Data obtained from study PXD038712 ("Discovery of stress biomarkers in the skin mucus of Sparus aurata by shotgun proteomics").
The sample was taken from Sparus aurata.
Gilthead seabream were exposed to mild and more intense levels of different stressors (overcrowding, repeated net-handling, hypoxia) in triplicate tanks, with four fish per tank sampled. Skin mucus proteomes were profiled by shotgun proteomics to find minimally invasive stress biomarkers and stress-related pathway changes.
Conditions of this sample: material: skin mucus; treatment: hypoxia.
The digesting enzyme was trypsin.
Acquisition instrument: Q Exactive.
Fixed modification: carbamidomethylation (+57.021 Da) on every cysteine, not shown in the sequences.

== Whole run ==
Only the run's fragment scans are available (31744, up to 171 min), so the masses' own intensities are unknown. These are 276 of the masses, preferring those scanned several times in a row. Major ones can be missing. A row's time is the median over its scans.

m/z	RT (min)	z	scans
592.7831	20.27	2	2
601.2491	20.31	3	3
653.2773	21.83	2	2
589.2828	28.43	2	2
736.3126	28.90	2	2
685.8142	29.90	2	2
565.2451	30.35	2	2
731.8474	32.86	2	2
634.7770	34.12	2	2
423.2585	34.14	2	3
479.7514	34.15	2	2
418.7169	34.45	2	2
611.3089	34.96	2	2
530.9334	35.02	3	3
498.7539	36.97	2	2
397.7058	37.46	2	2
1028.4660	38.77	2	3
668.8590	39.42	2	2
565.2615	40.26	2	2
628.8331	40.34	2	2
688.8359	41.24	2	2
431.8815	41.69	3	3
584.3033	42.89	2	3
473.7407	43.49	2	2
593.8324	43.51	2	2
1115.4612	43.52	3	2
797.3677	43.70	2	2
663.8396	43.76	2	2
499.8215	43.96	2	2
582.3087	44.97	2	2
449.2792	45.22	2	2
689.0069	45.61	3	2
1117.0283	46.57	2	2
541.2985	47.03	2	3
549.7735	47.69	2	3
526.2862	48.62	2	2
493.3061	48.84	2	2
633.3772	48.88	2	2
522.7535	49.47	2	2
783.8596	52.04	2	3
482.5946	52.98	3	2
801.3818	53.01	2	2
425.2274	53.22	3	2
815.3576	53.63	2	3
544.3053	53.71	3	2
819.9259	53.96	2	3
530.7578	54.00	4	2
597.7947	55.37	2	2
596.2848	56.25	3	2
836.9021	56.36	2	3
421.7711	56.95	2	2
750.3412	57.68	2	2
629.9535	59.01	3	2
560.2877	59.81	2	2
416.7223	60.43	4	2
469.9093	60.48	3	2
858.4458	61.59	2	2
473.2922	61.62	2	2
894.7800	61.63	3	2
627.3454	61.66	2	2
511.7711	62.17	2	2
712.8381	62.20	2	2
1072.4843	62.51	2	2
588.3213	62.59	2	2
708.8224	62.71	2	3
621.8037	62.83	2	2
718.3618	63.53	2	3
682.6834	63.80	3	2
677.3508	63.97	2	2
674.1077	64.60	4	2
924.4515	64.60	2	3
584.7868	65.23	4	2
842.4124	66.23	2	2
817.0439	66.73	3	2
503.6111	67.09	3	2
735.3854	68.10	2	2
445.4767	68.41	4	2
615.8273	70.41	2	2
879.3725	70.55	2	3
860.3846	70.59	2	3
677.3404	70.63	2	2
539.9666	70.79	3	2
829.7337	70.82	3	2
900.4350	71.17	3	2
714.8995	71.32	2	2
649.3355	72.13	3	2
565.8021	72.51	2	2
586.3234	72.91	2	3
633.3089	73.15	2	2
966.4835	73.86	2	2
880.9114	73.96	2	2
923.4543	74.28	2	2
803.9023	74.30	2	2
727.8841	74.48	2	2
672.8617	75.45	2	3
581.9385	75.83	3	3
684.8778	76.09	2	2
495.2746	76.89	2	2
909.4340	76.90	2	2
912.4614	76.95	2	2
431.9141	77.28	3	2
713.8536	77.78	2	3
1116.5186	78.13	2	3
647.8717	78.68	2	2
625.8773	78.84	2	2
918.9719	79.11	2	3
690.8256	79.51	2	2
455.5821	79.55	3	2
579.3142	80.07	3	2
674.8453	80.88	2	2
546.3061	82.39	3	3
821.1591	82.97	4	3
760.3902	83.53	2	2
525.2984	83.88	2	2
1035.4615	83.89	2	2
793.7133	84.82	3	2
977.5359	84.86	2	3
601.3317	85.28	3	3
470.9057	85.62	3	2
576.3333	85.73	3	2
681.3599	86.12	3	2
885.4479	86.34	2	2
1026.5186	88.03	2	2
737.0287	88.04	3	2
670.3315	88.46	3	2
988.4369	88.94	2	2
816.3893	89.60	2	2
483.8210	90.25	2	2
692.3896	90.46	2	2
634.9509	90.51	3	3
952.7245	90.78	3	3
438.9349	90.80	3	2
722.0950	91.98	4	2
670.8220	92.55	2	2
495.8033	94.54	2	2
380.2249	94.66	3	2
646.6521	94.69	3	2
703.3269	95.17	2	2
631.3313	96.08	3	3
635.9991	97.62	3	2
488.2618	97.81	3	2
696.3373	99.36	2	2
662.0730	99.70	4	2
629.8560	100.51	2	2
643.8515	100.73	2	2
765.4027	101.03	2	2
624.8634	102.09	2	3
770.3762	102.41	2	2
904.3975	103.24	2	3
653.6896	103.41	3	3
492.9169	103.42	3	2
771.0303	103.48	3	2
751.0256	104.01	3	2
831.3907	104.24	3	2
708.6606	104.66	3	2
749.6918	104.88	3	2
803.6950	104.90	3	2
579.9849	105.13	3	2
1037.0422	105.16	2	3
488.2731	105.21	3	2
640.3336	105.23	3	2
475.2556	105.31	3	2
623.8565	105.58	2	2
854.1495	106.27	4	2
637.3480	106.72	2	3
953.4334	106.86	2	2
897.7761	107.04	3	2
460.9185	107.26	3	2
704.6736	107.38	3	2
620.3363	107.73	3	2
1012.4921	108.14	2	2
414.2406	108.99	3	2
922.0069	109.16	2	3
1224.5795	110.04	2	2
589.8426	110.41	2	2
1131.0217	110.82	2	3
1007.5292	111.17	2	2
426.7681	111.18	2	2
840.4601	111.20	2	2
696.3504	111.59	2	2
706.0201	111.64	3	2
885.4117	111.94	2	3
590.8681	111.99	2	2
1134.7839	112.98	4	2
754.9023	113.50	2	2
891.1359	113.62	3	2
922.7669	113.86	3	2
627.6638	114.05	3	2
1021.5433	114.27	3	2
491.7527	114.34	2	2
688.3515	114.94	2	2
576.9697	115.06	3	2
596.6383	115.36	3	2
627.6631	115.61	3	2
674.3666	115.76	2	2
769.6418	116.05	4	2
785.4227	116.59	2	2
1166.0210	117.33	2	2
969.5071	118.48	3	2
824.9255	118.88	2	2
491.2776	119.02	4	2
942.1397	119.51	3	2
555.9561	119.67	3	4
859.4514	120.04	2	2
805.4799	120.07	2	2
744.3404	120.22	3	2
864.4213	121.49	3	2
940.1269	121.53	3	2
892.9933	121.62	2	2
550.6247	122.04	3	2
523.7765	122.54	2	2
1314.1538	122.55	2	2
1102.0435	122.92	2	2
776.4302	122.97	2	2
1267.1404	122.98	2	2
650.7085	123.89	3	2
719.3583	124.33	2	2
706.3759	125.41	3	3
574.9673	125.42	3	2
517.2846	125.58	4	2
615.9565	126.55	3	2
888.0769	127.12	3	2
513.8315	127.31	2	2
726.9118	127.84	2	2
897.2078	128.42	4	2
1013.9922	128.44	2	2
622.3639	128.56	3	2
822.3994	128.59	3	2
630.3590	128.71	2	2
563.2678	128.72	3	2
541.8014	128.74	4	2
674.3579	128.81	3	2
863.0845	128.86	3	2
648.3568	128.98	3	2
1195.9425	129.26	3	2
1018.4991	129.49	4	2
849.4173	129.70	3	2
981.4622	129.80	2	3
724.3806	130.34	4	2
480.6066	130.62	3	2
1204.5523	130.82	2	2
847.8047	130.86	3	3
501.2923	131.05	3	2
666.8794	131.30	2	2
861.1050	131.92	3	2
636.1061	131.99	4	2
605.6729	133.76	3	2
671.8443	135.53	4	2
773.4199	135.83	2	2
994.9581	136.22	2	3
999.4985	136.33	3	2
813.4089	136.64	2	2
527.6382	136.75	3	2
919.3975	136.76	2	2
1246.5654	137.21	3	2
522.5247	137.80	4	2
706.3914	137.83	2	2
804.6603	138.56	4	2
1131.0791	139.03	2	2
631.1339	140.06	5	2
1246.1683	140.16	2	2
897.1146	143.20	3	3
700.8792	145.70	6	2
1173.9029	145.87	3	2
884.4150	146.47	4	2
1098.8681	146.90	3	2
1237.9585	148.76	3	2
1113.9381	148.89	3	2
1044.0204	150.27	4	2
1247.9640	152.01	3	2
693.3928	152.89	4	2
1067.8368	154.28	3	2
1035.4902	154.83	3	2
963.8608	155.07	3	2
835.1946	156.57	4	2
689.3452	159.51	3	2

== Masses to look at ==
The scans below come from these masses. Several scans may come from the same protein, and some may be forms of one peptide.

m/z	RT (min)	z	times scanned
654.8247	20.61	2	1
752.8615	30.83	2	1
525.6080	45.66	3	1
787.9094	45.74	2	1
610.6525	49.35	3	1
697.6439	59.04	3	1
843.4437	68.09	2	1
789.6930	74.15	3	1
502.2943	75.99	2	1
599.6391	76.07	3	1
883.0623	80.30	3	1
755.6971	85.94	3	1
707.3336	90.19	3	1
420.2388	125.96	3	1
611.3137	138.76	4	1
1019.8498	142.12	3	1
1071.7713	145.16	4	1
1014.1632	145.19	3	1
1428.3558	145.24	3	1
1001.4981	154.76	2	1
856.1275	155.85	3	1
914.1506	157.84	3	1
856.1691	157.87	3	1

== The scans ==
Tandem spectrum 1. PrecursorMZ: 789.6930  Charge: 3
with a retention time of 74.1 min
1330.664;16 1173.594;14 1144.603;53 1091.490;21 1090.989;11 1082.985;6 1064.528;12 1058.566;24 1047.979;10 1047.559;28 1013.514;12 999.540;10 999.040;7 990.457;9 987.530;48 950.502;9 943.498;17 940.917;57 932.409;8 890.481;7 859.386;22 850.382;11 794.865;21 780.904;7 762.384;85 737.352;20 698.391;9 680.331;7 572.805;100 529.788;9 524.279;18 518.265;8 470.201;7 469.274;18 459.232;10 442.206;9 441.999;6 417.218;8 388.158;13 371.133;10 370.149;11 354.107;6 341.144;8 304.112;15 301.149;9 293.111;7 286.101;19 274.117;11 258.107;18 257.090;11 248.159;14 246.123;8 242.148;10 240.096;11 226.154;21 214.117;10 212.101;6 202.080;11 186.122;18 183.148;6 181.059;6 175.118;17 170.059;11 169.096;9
Interpretation: WSNVYEDNGEDAPKPFTGNAR
Conf.: 99%
Could also be: nothing close
Annotated peaks: 169.096 [internal-AP], 175.118 [y1], 186.122 [internal-NV-CO], 202.080 [internal-SN], 214.117 [internal-NV], 226.154 [internal-PK], 246.123 [a2], 274.117 [b2], 293.111 [internal-YE], 301.149 [internal-SNV], 370.149 [b3-H2O], 371.133 [b3-NH3], 388.158 [b3], 417.218 [y4], 470.201 [b4-NH3], 518.265 [y5], 529.788 [y10^2], 680.331 [y13^2], 737.352 [y14^2], 762.384 [y7], 794.865 [y15^2], 850.382 [y16-H2O^2], 859.386 [y16^2], 890.481 [y8], 932.409 [y17-NH3^2], 940.917 [y17^2], 987.530 [y9], 990.457 [y18^2], 1058.566 [y10], 1090.989 [y20^2], 1091.490 [y20^2 isotope], 1173.594 [y11]

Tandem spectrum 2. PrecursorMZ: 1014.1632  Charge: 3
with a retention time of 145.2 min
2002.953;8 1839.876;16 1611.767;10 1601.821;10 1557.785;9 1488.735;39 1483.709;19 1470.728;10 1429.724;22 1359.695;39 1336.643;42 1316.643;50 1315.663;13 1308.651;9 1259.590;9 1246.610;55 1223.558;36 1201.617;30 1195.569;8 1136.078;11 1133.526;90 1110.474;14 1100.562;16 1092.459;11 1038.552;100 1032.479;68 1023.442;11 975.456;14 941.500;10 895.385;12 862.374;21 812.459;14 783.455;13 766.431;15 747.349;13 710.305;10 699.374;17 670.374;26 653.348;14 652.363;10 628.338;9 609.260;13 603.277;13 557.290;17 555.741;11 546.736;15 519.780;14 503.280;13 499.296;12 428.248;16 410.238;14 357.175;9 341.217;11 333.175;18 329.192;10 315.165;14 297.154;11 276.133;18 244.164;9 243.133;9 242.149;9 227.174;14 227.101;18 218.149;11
Interpretation: (pyro)-QRDPETGQQSLLFQIDYPEIAEGIGPR
Conf.: 90%
Could also be: nothing close
Annotated peaks: 227.101 [internal-PE], 242.149 [internal-QI], 243.133 [internal-EI], 276.133 [internal-FQ], 329.192 [y3], 357.175 [internal-QID], 499.296 [y5], 519.780 [y10^2], 546.736 [b10-H2O^2], 555.741 [b10^2], 603.277 [b11-H2O^2], 609.260 [b5], 628.338 [y6], 699.374 [y7], 710.305 [b6], 812.459 [y8], 895.385 [b8], 941.500 [y9], 1023.442 [b9], 1038.552 [y10], 1092.459 [b10-H2O], 1110.474 [b10], 1195.569 [a11], 1201.617 [y11], 1223.558 [b11], 1308.651 [a12], 1316.643 [y12], 1336.643 [b12], 1429.724 [y13], 1483.709 [b13], 1557.785 [y14], 1611.767 [b14], 1839.876 [b16], 2002.953 [b17]
Probably mixed in: ILNSLELLTGLDEDAVDAK (2+), giving 218.149 [y2], 227.174 [b2], 333.175 [y3], 341.217 [b3], 428.248 [b4], 503.280 [y5], 670.374 [b6], 747.349 [y7], 783.455 [b7], 862.374 [y8], 975.456 [y9], 1032.479 [y10], 1133.526 [y11], 1246.610 [y12], 1359.695 [y13], 1488.735 [y14], 1601.821 [y15]

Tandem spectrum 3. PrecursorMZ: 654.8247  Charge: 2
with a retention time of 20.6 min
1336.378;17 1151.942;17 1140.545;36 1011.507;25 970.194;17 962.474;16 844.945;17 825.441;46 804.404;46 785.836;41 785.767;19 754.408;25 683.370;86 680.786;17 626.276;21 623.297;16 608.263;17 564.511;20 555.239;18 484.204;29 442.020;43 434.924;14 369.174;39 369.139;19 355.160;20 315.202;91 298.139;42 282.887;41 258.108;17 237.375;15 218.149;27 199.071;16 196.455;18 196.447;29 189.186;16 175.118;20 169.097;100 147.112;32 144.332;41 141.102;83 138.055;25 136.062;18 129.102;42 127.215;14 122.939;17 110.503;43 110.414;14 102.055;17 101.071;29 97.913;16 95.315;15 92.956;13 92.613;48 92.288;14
Interpretation: PAEGEAAPAAEPAK
Conf.: 99%
Could also be: nothing close
Annotated peaks: 102.055 [E immonium], 129.102 [y1-H2O], 141.102 [a2], 147.112 [y1], 169.097 [b2], 218.149 [y2], 258.108 [internal-AEG], 298.139 [b3], 315.202 [y3], 355.160 [b4], 369.174 [internal-EAAP], 484.204 [b5], 555.239 [b6], 608.263 [b7-H2O], 626.276 [b7], 683.370 [y7], 754.408 [y8], 825.441 [y9], 1011.507 [y11], 1140.545 [y12]

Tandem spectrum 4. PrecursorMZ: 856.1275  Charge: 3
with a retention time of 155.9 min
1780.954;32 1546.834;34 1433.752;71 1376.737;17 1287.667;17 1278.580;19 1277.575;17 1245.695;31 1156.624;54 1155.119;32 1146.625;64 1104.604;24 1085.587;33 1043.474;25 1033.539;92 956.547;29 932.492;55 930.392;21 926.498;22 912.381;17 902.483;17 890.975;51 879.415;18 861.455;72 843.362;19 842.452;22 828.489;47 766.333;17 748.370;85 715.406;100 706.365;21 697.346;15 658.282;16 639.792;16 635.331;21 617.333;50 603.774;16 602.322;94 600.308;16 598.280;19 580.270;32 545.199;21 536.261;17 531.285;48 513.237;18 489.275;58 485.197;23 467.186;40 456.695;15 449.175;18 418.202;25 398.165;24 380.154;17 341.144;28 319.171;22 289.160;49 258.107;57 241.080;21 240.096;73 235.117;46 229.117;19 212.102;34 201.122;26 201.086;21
Interpretation: EQTGSLVAPHLGMVLTALMQGLSGR
Conf.: 90%
Could also be: nothing close
Annotated peaks: 201.122 [internal-SL], 235.117 [internal-PH], 240.096 [b2-H2O], 241.080 [b2-NH3], 258.107 [b2], 319.171 [y3], 341.144 [b3-H2O], 398.165 [b4-H2O], 485.197 [b5-H2O], 489.275 [y5], 536.261 [internal-PHLGM], 598.280 [b6-H2O], 600.308 [y6-NH3], 617.333 [y6], 635.331 [internal-PHLGMV], 697.346 [b7-H2O], 748.370 [y7], 842.452 [y16^2], 861.455 [y8], 890.975 [y17^2], 926.498 [y18^2], 932.492 [y9], 1033.539 [y10], 1104.604 [y22^2], 1146.625 [y11], 1155.119 [y23^2], 1245.695 [y12], 1376.737 [y13], 1433.752 [y14], 1546.834 [y15], 1780.954 [y17]

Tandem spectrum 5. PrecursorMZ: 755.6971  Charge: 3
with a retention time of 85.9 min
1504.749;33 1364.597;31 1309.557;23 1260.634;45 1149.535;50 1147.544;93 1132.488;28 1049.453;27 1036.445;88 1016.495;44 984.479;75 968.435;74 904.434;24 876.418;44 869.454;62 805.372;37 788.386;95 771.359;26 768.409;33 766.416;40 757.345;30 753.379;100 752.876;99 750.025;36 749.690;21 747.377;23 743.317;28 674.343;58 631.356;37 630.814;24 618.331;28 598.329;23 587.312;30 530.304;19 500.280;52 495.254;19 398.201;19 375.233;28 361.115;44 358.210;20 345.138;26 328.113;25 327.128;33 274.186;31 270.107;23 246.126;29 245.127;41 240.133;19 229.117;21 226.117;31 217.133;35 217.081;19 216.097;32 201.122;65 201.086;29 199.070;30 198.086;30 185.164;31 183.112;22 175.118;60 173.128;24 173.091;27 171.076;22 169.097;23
Interpretation: QSELSSEPFLYDTHTNIQR
Conf.: 99%
Could also be: nothing close
Annotated peaks: 175.118 [y1], 198.086 [b2-H2O], 199.070 [b2-NH3], 216.097 [b2], 327.128 [b3-H2O], 328.113 [b3-NH3], 345.138 [b3], 358.210 [internal-PFL], 530.304 [y4], 630.814 [y10^2], 631.356 [y5], 743.317 [b7-H2O], 749.690 [precursor-H2O^3], 750.025 [precursor-NH3^3], 752.876 [y12^2], 753.379 [y12^2 isotope], 768.409 [y6], 869.454 [y7], 904.434 [y15^2], 984.479 [y8], 1016.495 [y17-H2O^2], 1147.544 [y9], 1260.634 [y10], 1504.749 [y12]

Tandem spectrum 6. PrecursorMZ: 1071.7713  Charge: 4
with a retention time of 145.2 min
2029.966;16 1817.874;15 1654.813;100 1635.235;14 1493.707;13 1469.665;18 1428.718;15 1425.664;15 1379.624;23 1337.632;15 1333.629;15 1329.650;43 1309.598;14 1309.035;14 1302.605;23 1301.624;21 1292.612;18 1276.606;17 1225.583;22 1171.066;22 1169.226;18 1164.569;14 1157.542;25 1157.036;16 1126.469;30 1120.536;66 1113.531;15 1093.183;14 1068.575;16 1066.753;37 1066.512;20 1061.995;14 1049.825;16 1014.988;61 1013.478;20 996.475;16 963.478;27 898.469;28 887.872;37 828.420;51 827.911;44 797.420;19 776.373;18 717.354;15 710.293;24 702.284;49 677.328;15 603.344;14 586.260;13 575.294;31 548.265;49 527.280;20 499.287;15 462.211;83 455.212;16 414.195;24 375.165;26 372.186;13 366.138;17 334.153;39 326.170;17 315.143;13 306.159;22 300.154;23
Interpretation: FWQLPGVFSTQVGYAGGFTPNPNYPEVCTGLTGHTEVVR selected as M+1
Conf.: 75%
Could also be: FWQLPGVFSTQ(deam)VGYAGGFTPNPNYPEVCTGLTGHTEVVR (15%)
Deamidation and a 13C precursor both add about 1 Da.
Annotated peaks under the best match: 306.159 [a2], 315.143 [internal-WQ], 326.170 [internal-PEV], 334.153 [b2], 375.165 [internal-PNY], 462.211 [b3], 575.294 [b4], 586.260 [internal-PNPNY], 603.344 [y5], 797.420 [y7], 827.911 [y15^2], 828.420 [y15^2 isotope], 898.469 [y8], 1014.988 [y18^2], 1068.575 [y10], 1120.536 [y20^2], 1171.066 [y21^2], 1292.612 [y24-H2O^2], 1301.624 [y24^2], 1329.650 [y12], 1428.718 [y13], 1654.813 [y15], 1817.874 [y16]

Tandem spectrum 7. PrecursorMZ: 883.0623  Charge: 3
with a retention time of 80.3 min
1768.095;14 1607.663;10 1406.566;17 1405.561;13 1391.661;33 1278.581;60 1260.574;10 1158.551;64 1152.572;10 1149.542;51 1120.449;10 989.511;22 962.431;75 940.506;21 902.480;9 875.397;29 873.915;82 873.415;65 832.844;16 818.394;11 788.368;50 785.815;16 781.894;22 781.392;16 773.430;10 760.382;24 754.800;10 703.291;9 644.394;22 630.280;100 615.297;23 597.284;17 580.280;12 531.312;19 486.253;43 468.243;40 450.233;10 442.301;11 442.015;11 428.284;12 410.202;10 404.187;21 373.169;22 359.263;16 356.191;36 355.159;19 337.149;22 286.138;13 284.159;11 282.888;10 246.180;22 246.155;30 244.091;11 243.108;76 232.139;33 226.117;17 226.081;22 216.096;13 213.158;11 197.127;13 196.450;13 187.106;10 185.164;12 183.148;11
Interpretation: NQLPTSMDQDGSTNPVSSPMAQDAR
Conf.: 90%
Could also be: nothing close
Annotated peaks: 226.081 [b2-NH3], 243.108 [b2], 246.155 [y2], 284.159 [internal-PVS], 286.138 [internal-PTS], 356.191 [b3], 468.243 [internal-PVSSP], 788.368 [y7], 875.397 [y8], 962.431 [y9], 1158.551 [y11]

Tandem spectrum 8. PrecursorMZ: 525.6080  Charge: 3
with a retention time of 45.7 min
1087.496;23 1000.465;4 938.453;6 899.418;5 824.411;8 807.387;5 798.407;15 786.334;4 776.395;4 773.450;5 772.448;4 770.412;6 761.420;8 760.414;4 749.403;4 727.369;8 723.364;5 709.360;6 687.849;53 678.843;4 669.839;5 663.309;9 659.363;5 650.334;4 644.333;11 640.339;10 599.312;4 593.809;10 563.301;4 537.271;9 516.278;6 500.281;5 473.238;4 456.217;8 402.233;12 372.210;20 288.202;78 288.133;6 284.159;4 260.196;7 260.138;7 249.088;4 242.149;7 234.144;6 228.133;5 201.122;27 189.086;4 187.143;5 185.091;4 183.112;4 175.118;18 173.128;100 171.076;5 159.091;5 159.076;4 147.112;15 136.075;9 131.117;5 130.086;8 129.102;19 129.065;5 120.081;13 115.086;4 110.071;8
Interpretation: SLSTLQSDSRPDLR
Conf.: 99%
Could also be: nothing close
Annotated peaks: 171.076 [internal-ST-H2O], 173.128 [a2], 175.118 [y1], 183.112 [b2-H2O], 189.086 [internal-ST], 201.122 [b2], 242.149 [internal-LQ], 288.202 [y2], 372.210 [y6^2], 456.217 [internal-DSRP], 473.238 [y8^2], 500.281 [y4], 537.271 [y9^2], 593.809 [y10^2], 644.333 [y11^2], 678.843 [y12-H2O^2], 687.849 [y12^2]

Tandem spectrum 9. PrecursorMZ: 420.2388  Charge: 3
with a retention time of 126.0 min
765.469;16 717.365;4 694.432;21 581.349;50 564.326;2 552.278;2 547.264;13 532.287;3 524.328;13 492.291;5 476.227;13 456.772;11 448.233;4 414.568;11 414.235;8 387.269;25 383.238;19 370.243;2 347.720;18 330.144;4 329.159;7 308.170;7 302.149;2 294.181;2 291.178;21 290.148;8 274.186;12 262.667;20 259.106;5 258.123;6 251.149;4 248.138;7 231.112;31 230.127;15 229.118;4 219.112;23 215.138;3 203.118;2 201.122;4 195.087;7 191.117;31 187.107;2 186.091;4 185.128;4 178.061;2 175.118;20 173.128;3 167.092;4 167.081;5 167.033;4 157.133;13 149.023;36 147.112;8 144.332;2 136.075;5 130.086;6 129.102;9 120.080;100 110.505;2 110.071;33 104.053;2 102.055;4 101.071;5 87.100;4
Interpretation: QFAFALGHLVR
Conf.: 99%
Could also be: nothing close
Annotated peaks: 101.071 [a1], 110.071 [H immonium], 120.080 [F immonium], 157.133 [internal-AL-CO], 167.092 [internal-GH-CO], 175.118 [y1], 185.128 [internal-AL], 191.117 [internal-FA-CO], 195.087 [internal-GH], 219.112 [internal-FA], 248.138 [a2], 251.149 [internal-HL], 258.123 [b2-H2O], 259.106 [b2-NH3], 262.667 [y4^2], 274.186 [y2], 290.148 [internal-AFA], 291.178 [y5^2], 308.170 [internal-LGH], 329.159 [b3-H2O], 330.144 [b3-NH3], 347.720 [y6^2], 370.243 [y3-NH3], 383.238 [y7^2], 387.269 [y3], 414.235 [precursor-H2O^3], 414.568 [precursor-H2O^3 isotope], 456.772 [y8^2], 476.227 [b4-H2O], 492.291 [y9^2], 524.328 [y4], 547.264 [b5-H2O], 564.326 [y5-NH3], 581.349 [y5], 694.432 [y6], 717.365 [b7-H2O], 765.469 [y7]

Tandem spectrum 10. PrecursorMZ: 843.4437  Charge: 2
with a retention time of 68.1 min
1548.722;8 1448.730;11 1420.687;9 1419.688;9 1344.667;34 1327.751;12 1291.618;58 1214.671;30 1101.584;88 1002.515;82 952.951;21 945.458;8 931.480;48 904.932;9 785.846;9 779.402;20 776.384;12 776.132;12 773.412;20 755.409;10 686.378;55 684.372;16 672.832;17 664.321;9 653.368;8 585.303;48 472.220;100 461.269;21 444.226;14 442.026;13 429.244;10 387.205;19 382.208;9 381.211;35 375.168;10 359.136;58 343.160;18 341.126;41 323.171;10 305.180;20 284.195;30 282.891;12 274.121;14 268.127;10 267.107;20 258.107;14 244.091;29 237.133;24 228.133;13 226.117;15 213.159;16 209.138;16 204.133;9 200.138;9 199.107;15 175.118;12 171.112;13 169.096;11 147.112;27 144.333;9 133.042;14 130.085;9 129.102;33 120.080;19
Interpretation: PTCLIVASASPQGVSAK
Conf.: 99%
Could also be: nothing close
Annotated peaks: 129.102 [y1-H2O], 130.085 [y1-NH3], 133.042 [C(cam) immonium], 147.112 [y1], 171.112 [a2], 199.107 [b2], 200.138 [y2-H2O], 213.159 [internal-IV], 226.117 [internal-PQ], 274.121 [internal-CL], 284.195 [internal-IVA], 305.180 [y3], 341.126 [b3-H2O], 343.160 [internal-SASP], 359.136 [b3], 375.168 [internal-TCL], 382.208 [internal-PQGV], 387.205 [y8^2], 444.226 [a4], 461.269 [y5], 472.220 [b4], 585.303 [b5], 684.372 [b6], 686.378 [y7], 755.409 [b7], 773.412 [y8], 931.480 [y10], 1002.515 [y11], 1101.584 [y12], 1214.671 [y13], 1327.751 [y14]

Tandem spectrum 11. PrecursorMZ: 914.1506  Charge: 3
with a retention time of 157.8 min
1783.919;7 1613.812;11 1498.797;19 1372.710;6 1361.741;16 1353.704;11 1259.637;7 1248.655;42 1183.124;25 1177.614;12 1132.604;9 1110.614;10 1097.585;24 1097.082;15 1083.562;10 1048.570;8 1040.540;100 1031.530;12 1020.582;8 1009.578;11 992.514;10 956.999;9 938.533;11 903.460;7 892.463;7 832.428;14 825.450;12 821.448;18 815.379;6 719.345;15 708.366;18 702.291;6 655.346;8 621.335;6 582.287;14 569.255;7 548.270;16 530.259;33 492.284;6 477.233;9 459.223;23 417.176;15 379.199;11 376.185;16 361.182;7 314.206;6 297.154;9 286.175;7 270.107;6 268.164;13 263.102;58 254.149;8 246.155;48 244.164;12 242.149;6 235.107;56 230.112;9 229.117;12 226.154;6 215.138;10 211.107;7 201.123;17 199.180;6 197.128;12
Interpretation: DFITALPAQGLDHIAENILSFLDAR
Conf.: 99%
Could also be: nothing close
Annotated peaks: 197.128 [internal-IT-H2O], 201.123 [internal-LS], 215.138 [internal-IT], 229.117 [internal-LD], 235.107 [a2], 246.155 [y2], 263.102 [b2], 268.164 [internal-ITA-H2O], 286.175 [internal-ITA], 297.154 [internal-PAQ], 314.206 [internal-ILS], 361.182 [y3], 376.185 [b3], 459.223 [b4-H2O], 477.233 [b4], 530.259 [b5-H2O], 548.270 [b5], 582.287 [internal-PAQGLD], 621.335 [y5], 708.366 [y6], 821.448 [y7], 892.463 [y16^2], 1031.530 [y19-H2O^2], 1040.540 [y19^2], 1048.570 [y9], 1097.082 [y20^2], 1097.585 [y20^2 isotope], 1132.604 [y21^2], 1177.614 [y10], 1183.124 [y22^2], 1248.655 [y11], 1361.741 [y12], 1498.797 [y13], 1613.812 [y14], 1783.919 [y16]

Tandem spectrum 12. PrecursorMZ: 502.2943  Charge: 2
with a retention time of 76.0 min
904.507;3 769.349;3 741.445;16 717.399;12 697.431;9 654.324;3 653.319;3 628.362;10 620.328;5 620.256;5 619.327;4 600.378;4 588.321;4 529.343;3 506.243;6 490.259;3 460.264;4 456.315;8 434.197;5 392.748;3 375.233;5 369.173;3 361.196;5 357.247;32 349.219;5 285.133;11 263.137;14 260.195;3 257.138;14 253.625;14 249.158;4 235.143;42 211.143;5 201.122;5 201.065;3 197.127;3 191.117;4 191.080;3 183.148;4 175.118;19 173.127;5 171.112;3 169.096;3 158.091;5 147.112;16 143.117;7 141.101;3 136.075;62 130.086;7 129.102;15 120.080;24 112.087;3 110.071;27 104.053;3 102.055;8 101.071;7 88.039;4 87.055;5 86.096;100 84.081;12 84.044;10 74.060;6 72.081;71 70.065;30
Interpretation: VYLGDVPLK
Conf.: 99%
Could also be: nothing close
Annotated peaks: 70.065 [P immonium], 72.081 [V immonium], 84.081 [K-NH3 immonium], 86.096 [L/I immonium], 88.039 [D immonium], 129.102 [y1-H2O], 130.086 [y1-NH3], 136.075 [Y immonium], 143.117 [internal-LG-CO], 147.112 [y1], 171.112 [internal-LG], 183.148 [internal-PL-CO], 197.127 [internal-VP], 211.143 [internal-PL], 235.143 [a2], 260.195 [y2], 263.137 [b2], 357.247 [y3], 369.173 [internal-GDVP], 456.315 [y4], 628.362 [y6], 741.445 [y7], 904.507 [y8]

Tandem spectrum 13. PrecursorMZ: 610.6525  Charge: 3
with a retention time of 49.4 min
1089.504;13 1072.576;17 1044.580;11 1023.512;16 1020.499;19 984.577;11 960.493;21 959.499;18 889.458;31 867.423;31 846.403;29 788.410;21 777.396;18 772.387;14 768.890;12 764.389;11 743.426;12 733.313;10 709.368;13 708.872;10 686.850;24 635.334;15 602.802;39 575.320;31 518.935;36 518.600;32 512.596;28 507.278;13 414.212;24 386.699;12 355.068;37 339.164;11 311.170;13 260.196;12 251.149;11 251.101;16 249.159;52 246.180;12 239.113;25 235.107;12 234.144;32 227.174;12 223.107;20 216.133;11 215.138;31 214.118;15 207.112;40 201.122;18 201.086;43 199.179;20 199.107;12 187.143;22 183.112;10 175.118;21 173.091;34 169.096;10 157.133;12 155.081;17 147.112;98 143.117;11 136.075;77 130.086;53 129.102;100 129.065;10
Interpretation: YIHTLLTSEHQSSVSK
Conf.: 99%
Could also be: nothing close
Annotated peaks: 129.102 [y1-H2O], 130.086 [y1-NH3], 136.075 [Y immonium], 147.112 [y1], 216.133 [y2-H2O], 234.144 [y2], 249.159 [a2], 386.699 [y7^2], 414.212 [b3], 507.278 [y5], 518.600 [y14^3], 518.935 [y14^3 isotope], 635.334 [y6], 708.872 [y13^2], 709.368 [y13^2 isotope], 768.890 [y14-NH3^2], 772.387 [y7], 777.396 [y14^2], 1089.504 [y10]

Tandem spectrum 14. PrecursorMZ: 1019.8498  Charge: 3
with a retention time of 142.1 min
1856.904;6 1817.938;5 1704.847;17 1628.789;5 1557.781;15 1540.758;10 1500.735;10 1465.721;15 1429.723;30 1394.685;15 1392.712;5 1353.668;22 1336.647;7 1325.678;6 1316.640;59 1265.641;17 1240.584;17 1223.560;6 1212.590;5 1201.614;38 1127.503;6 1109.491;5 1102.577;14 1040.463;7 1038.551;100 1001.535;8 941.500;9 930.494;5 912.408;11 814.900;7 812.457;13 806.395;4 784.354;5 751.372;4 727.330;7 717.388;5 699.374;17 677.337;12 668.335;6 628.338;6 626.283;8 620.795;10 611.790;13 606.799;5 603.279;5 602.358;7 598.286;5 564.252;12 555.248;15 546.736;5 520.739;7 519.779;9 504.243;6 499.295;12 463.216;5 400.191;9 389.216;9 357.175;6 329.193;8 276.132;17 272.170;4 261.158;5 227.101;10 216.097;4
Relative to scan 2, this peptide measures about 17.06 Da heavier. Shared peaks include scan 2's y8, y9, y10, y10^2, y11, y12, y13 and y14. Moved by the same mass: scan 2's b16 to 1856.904.
Interpretation: QRDPETGQQSLLFQIDYPEIAEGIGPR
Conf.: 99%
Could also be: nothing close
Annotated peaks: 216.097 [internal-QS], 227.101 [internal-PE], 261.158 [internal-LF], 272.170 [y2], 276.132 [internal-FQ], 329.193 [y3], 357.175 [internal-QID], 389.216 [internal-LFQ], 400.191 [b3], 499.295 [y5], 504.243 [internal-FQID], 519.779 [y10^2], 520.739 [b9^2], 555.248 [b10-H2O^2], 564.252 [b10^2], 598.286 [a5], 611.790 [b11-H2O^2], 620.795 [b11^2], 626.283 [b5], 628.338 [y6], 668.335 [b12-H2O^2], 677.337 [b12^2], 699.374 [y7], 727.330 [b6], 784.354 [b7], 812.457 [y8], 814.900 [b14^2], 912.408 [b8], 941.500 [y9], 1038.551 [y10], 1040.463 [b9], 1109.491 [b10-H2O], 1127.503 [b10], 1201.614 [y11], 1212.590 [a11], 1223.560 [b11-NH3], 1240.584 [b11], 1316.640 [y12], 1325.678 [a12], 1336.647 [b12-NH3], 1353.668 [b12], 1429.723 [y13], 1500.735 [b13], 1540.758 [y14-NH3], 1557.781 [y14], 1628.789 [b14], 1704.847 [y15], 1817.938 [y16], 1856.904 [b16]

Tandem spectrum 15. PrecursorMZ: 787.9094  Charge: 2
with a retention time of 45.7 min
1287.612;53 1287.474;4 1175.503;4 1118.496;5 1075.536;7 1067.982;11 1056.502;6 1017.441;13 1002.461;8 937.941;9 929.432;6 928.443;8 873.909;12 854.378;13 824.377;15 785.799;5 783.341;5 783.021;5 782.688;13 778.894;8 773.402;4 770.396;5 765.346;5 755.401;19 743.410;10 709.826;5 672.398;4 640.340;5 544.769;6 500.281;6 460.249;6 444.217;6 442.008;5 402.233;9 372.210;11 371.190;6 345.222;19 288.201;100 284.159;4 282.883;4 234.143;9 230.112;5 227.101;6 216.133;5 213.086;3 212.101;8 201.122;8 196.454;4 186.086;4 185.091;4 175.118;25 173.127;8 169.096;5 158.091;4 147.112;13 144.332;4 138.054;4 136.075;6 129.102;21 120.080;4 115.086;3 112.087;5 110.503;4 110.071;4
Same neutral mass as scan 8, at another charge and at about the same time. Recurring here: that scan's b2, y1, y2 and y4.
Interpretation: SLSTLQSDSRPDLR
Conf.: 90%
Could also be: nothing close
Annotated peaks: 112.087 [R-NH3 immonium], 158.091 [y1-NH3], 173.127 [a2], 175.118 [y1], 185.091 [internal-PD-CO], 201.122 [b2], 213.086 [internal-PD], 288.201 [y2], 371.190 [b4-H2O], 500.281 [y4], 743.410 [y6], 778.894 [precursor-H2O^2], 928.443 [y8-NH3], 1056.502 [y9-NH3], 1075.536 [b10], 1287.612 [b12]

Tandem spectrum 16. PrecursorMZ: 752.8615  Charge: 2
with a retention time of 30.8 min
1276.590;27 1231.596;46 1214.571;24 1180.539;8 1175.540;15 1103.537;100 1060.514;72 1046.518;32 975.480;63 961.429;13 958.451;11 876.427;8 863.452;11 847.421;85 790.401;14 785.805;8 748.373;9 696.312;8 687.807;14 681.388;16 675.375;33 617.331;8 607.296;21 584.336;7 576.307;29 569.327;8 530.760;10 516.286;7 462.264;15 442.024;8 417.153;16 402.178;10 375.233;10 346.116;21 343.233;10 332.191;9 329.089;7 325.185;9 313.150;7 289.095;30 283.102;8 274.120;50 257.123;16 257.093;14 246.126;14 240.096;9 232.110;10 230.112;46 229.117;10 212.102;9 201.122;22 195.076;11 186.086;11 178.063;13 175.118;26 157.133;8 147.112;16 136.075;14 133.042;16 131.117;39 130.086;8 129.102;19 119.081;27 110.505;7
Interpretation: ICQGAQGDVNSSLR
Conf.: 99%
Could also be: nothing close
Annotated peaks: 133.042 [C(cam) immonium], 175.118 [y1], 186.086 [internal-QG], 201.122 [internal-SL], 246.126 [a2], 257.123 [internal-QGA], 274.120 [b2], 289.095 [internal-CQ], 346.116 [internal-CQG], 375.233 [y3], 402.178 [b3], 417.153 [internal-CQGA], 462.264 [y4], 576.307 [y5], 607.296 [y12-H2O^2], 675.375 [y6], 687.807 [y13-NH3^2], 696.312 [y13^2], 790.401 [y7], 847.421 [y8], 958.451 [y9-NH3], 975.480 [y9], 1046.518 [y10], 1103.537 [y11], 1214.571 [y12-NH3], 1231.596 [y12]

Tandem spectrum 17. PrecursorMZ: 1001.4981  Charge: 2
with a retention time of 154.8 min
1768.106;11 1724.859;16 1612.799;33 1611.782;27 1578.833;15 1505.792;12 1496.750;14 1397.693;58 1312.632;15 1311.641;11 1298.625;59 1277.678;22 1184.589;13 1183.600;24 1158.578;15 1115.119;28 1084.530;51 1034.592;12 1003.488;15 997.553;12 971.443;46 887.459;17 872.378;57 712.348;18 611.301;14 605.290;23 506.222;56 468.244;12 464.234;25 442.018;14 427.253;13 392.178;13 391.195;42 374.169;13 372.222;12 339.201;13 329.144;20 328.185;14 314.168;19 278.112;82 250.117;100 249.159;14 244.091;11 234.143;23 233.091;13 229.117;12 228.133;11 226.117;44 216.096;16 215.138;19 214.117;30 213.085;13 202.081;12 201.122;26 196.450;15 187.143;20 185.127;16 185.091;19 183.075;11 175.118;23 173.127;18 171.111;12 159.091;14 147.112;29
Interpretation: NYLDVVDVLVCTFTESK
Conf.: 99%
Could also be: nothing close
Annotated peaks: 147.112 [y1], 201.122 [internal-LD-CO], 229.117 [internal-LD], 234.143 [y2], 250.117 [a2], 278.112 [b2], 314.168 [internal-DVV], 328.185 [internal-LDV], 374.169 [b3-NH3], 391.195 [b3], 392.178 [internal-YLD], 427.253 [internal-LDVV], 464.234 [y4], 506.222 [b4], 605.290 [b5], 611.301 [y5], 712.348 [y6], 872.378 [y7], 971.443 [y8], 1084.530 [y9], 1183.600 [y10], 1298.625 [y11], 1397.693 [y12], 1496.750 [y13], 1611.782 [y14], 1612.799 [y14 isotope], 1724.859 [y15]

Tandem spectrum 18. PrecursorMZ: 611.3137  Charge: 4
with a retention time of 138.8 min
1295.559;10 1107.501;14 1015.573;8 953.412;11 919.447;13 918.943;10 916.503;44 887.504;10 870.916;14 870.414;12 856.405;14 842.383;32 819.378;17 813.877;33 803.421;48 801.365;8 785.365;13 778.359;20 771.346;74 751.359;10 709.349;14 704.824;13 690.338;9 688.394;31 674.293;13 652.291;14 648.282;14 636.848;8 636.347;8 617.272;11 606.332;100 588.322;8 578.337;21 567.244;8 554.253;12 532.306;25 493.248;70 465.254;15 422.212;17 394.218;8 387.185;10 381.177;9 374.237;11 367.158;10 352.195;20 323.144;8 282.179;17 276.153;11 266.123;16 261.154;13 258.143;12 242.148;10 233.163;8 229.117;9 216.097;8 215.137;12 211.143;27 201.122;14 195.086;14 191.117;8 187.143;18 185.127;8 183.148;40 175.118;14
Interpretation: GHAGVALPLAFLGMHQAPGPDEEK
Conf.: 99%
Could also be: nothing close
Annotated peaks: 183.148 [internal-LP-CO], 185.127 [internal-AL], 195.086 [b2], 211.143 [internal-LP], 258.143 [y2-H2O], 266.123 [b3], 276.153 [y2], 282.179 [internal-ALP], 323.144 [b4], 352.195 [b8^2], 367.158 [internal-PGPD], 387.185 [y3-H2O], 394.218 [a5], 422.212 [b5], 465.254 [a6], 493.248 [b6], 554.253 [y10^2], 578.337 [a7], 588.322 [b7-H2O], 606.332 [b7], 617.272 [y5], 648.282 [y12^2], 674.293 [y6], 704.824 [y13^2], 771.346 [y7], 778.359 [y14^2], 813.877 [y15^2], 842.383 [y8], 870.414 [y16^2], 870.916 [y16^2 isotope], 887.504 [b10], 918.943 [y17^2], 919.447 [y17^2 isotope], 953.412 [y9-NH3], 1107.501 [y10], 1295.559 [y12]

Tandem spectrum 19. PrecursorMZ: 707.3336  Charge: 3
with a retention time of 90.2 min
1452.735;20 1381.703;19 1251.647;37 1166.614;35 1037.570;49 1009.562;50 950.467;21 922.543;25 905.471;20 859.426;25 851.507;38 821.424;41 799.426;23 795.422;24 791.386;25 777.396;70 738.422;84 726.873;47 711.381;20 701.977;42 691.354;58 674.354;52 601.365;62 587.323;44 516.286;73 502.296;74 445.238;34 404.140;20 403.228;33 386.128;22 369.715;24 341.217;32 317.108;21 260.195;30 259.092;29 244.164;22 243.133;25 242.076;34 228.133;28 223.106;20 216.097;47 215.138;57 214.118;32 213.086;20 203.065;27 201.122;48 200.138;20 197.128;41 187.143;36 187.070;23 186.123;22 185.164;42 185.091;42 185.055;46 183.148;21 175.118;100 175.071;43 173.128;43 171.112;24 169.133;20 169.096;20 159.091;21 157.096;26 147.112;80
Interpretation: DSGGSYTASQEDALHVVIDR
Conf.: 99%
Could also be: nothing close
Annotated peaks: 175.071 [a2], 175.118 [y1], 185.055 [b2-H2O], 187.070 [internal-DA], 203.065 [b2], 216.097 [internal-SQ], 242.076 [b3-H2O], 317.108 [b4], 369.715 [y6^2], 386.128 [b5-H2O], 403.228 [y3], 404.140 [b5], 502.296 [y4], 601.365 [y5], 691.354 [y12^2], 726.873 [y13^2], 738.422 [y6], 777.396 [y14^2], 851.507 [y7], 922.543 [y8], 950.467 [y18-H2O^2], 1037.570 [y9], 1166.614 [y10], 1381.703 [y12], 1452.735 [y13]

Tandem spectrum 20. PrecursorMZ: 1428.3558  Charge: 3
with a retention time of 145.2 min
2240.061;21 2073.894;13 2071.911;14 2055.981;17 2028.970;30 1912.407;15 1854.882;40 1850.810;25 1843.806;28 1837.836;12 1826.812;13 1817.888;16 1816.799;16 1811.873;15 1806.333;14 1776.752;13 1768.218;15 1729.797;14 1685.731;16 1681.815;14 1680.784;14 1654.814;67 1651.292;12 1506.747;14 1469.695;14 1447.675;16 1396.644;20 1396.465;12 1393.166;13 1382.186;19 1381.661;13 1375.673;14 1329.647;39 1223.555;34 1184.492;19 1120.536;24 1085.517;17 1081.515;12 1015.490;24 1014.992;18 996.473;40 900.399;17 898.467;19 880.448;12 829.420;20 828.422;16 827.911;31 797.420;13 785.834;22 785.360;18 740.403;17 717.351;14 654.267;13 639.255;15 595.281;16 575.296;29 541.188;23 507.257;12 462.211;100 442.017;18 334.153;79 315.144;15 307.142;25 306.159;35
Interpretation: FWQLPGVFSTQVGYAGGFTPNPNYPEVCTGLTGHTEVVR
Conf.: 90%
Could also be: nothing close
Annotated peaks: 306.159 [a2], 315.144 [internal-WQ], 334.153 [b2], 462.211 [b3], 575.296 [b4], 740.403 [y6], 797.420 [y7], 827.911 [y15^2], 880.448 [y8-H2O], 898.467 [y8], 1014.992 [y18^2], 1015.490 [y18^2 isotope], 1120.536 [y20^2], 1329.647 [y12], 1654.814 [y15], 1681.815 [b15], 1817.888 [y16], 1854.882 [y35^2], 2028.970 [y18], 2240.061 [y20]

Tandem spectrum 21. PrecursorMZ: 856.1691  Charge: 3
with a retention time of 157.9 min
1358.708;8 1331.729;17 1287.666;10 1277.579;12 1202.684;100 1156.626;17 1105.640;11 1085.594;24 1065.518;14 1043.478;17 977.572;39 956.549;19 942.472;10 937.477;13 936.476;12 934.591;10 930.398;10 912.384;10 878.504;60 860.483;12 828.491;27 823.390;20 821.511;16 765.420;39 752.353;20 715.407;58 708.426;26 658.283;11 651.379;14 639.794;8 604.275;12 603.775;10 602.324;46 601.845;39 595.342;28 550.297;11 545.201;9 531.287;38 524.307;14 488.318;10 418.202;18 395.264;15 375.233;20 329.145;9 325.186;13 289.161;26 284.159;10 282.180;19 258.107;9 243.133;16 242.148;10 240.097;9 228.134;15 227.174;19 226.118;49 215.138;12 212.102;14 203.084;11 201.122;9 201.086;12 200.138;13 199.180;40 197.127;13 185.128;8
Interpretation: LIPALLEALSTLEPQVLNYLSLR
Conf.: 99%
Could also be: nothing close
Annotated peaks: 199.180 [a2], 227.174 [b2], 282.180 [internal-IPA], 325.186 [internal-PQV], 375.233 [y3], 395.264 [b4], 488.318 [y4], 524.307 [internal-PALLE], 595.342 [internal-PALLEA], 601.845 [y10^2], 651.379 [y5], 765.420 [y6], 821.511 [b8], 878.504 [y7], 934.591 [b9], 977.572 [y8], 1105.640 [y9], 1202.684 [y10], 1331.729 [y11]

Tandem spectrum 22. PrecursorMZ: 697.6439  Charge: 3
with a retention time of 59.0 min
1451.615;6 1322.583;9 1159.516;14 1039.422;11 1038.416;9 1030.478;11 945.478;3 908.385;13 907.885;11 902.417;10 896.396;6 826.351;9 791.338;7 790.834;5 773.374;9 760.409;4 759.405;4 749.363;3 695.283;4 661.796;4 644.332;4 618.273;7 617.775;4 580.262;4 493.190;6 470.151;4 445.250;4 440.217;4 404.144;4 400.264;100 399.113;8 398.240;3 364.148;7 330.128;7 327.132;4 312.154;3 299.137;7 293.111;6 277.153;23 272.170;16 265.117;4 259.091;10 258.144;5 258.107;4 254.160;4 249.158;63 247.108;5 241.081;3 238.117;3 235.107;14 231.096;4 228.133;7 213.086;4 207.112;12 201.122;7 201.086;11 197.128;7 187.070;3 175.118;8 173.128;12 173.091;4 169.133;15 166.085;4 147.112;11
Interpretation: LYYAEEYEQEEEDPRK
Conf.: 99%
Could also be: nothing close
Annotated peaks: 147.112 [y1], 173.091 [internal-AE-CO], 201.086 [internal-AE], 207.112 [internal-YA-CO], 213.086 [internal-DP], 231.096 [internal-EE-CO], 235.107 [internal-YA], 241.081 [internal-EE-H2O], 249.158 [a2], 254.160 [internal-PR], 258.107 [internal-EQ], 259.091 [internal-EE], 265.117 [internal-EY-CO], 277.153 [b2], 293.111 [internal-EY], 299.137 [internal-YY-CO], 327.132 [internal-YY], 330.128 [internal-AEE], 364.148 [internal-YAE], 400.264 [y3], 440.217 [b3], 493.190 [internal-YAEE], 580.262 [y9^2], 644.332 [y5], 661.796 [y10^2], 773.374 [y6], 790.834 [y12^2], 791.338 [y12^2 isotope], 826.351 [y13^2], 902.417 [y7], 907.885 [y14^2], 908.385 [y14^2 isotope], 1030.478 [y8], 1159.516 [y9], 1322.583 [y10], 1451.615 [y11]

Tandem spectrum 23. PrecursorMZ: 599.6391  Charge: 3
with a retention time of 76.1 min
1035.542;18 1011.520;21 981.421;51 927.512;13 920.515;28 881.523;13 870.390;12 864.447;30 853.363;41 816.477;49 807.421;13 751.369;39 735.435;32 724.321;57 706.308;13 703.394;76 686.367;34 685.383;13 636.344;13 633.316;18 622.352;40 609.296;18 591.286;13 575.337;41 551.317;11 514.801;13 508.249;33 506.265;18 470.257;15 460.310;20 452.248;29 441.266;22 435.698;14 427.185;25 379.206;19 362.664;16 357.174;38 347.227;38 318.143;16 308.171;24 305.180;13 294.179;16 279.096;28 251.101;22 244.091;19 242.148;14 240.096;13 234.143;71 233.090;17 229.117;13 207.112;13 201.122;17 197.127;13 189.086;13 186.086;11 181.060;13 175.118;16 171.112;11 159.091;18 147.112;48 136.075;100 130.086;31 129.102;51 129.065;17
Interpretation: LGHAETDEQLQDIISK
Conf.: 99%
Could also be: nothing close
Annotated peaks: 129.102 [y1-H2O], 130.086 [y1-NH3], 147.112 [y1], 171.112 [b2], 201.122 [internal-IS], 229.117 [internal-DI], 234.143 [y2], 242.148 [internal-QL], 244.091 [internal-QD], 308.171 [b3], 347.227 [y3], 357.174 [internal-LQD], 362.664 [b7^2], 379.206 [b4], 427.185 [b8^2], 460.310 [y4], 470.257 [internal-LQDI], 508.249 [b5], 575.337 [y5], 591.286 [b6-H2O], 609.296 [b6], 685.383 [y6-H2O], 686.367 [y6-NH3], 703.394 [y6], 706.308 [b7-H2O], 724.321 [b7], 816.477 [y7], 853.363 [b8], 927.512 [y8-NH3], 981.421 [b9]
Probably mixed in: YDGQIAVFGTK (2+), giving 279.096 [b2], 305.180 [y3], 452.248 [y4], 551.317 [y5], 622.352 [y6], 735.435 [y7], 920.515 [y9], 1035.542 [y10]

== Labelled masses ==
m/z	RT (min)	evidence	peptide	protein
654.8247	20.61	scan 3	PAEGEAAPAAEPAK	marcksa
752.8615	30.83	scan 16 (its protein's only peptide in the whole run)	ICQGAQGDVNSSLR	Torsin-1A-interacting protein 2-like (A0A671V9B6) (rests on one peptide)
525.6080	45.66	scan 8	SLSTLQSDSRPDLR	ECPAS
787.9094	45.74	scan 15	SLSTLQSDSRPDLR	ECPAS
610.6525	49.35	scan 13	YIHTLLTSEHQSSVSK	ECPAS
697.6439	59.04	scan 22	LYYAEEYEQEEEDPRK	plcg2
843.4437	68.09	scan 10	PTCLIVASASPQGVSAK	gatd1
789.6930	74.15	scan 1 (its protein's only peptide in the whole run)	WSNVYEDNGEDAPKPFTGNAR	C1orf52 (rests on one peptide)
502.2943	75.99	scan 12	VYLGDVPLK	ECPAS
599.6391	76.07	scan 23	LGHAETDEQLQDIISK	ECPAS
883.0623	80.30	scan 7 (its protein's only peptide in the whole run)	NQLPTSMDQDGSTNPVSSPMAQDAR	YAP1 (rests on one peptide)
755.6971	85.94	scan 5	QSELSSEPFLYDTHTNIQR	plcg2
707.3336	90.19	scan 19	DSGGSYTASQEDALHVVIDR	gatd1
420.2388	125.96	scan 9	QFAFALGHLVR	ECPAS
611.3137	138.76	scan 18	GHAGVALPLAFLGMHQAPGPDEEK	ECPAS
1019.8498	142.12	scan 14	QRDPETGQQSLLFQIDYPEIAEGIGPR	SF3A2
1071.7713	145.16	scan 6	FWQLPGVFSTQVGYAGGFTPNPNYPEVCTGLTGHTEVVR selected as M+1 (uncertain)	msrab
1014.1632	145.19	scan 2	(pyro)-QRDPETGQQSLLFQIDYPEIAEGIGPR	SF3A2
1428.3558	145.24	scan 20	FWQLPGVFSTQVGYAGGFTPNPNYPEVCTGLTGHTEVVR	msrab
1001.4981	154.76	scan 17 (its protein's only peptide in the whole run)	NYLDVVDVLVCTFTESK	Pyrin domain-containing protein (A0A671VE10) (rests on one peptide)
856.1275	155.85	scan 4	EQTGSLVAPHLGMVLTALMQGLSGR	ECPAS
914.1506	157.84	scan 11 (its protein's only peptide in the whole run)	DFITALPAQGLDHIAENILSFLDAR	FBXW11 (rests on one peptide)
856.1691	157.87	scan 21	LIPALLEALSTLEPQVLNYLSLR	ECPAS

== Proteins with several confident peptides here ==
- Scans 4, 8, 9, 12, 13, 15, 18, 21 and 23: 8 peptides of Ecm29 proteasome adaptor and scaffold (ECPAS, A0A671YKB3). These scans cover residues 17-32, 302-310, 624-639, 1291-1313, 1414-1424, 1471-1494, 1554-1578 and 1820-1833 of its 1847 residues.
- Scans 5 and 22: 2 peptides of 1-phosphatidylinositol 4,5-bisphosphate phosphodiesterase gamma (plcg2, A0A671USD7). These scans cover residues 497-512 and 1196-1214 of its 1248 residues.
- Scans 10 and 19: 2 peptides of Glutamine amidotransferase-like class 1 domain-containing protein 1 (gatd1, A0A671WGE7). These scans cover residues 5-21 and 169-188 of its 213 residues.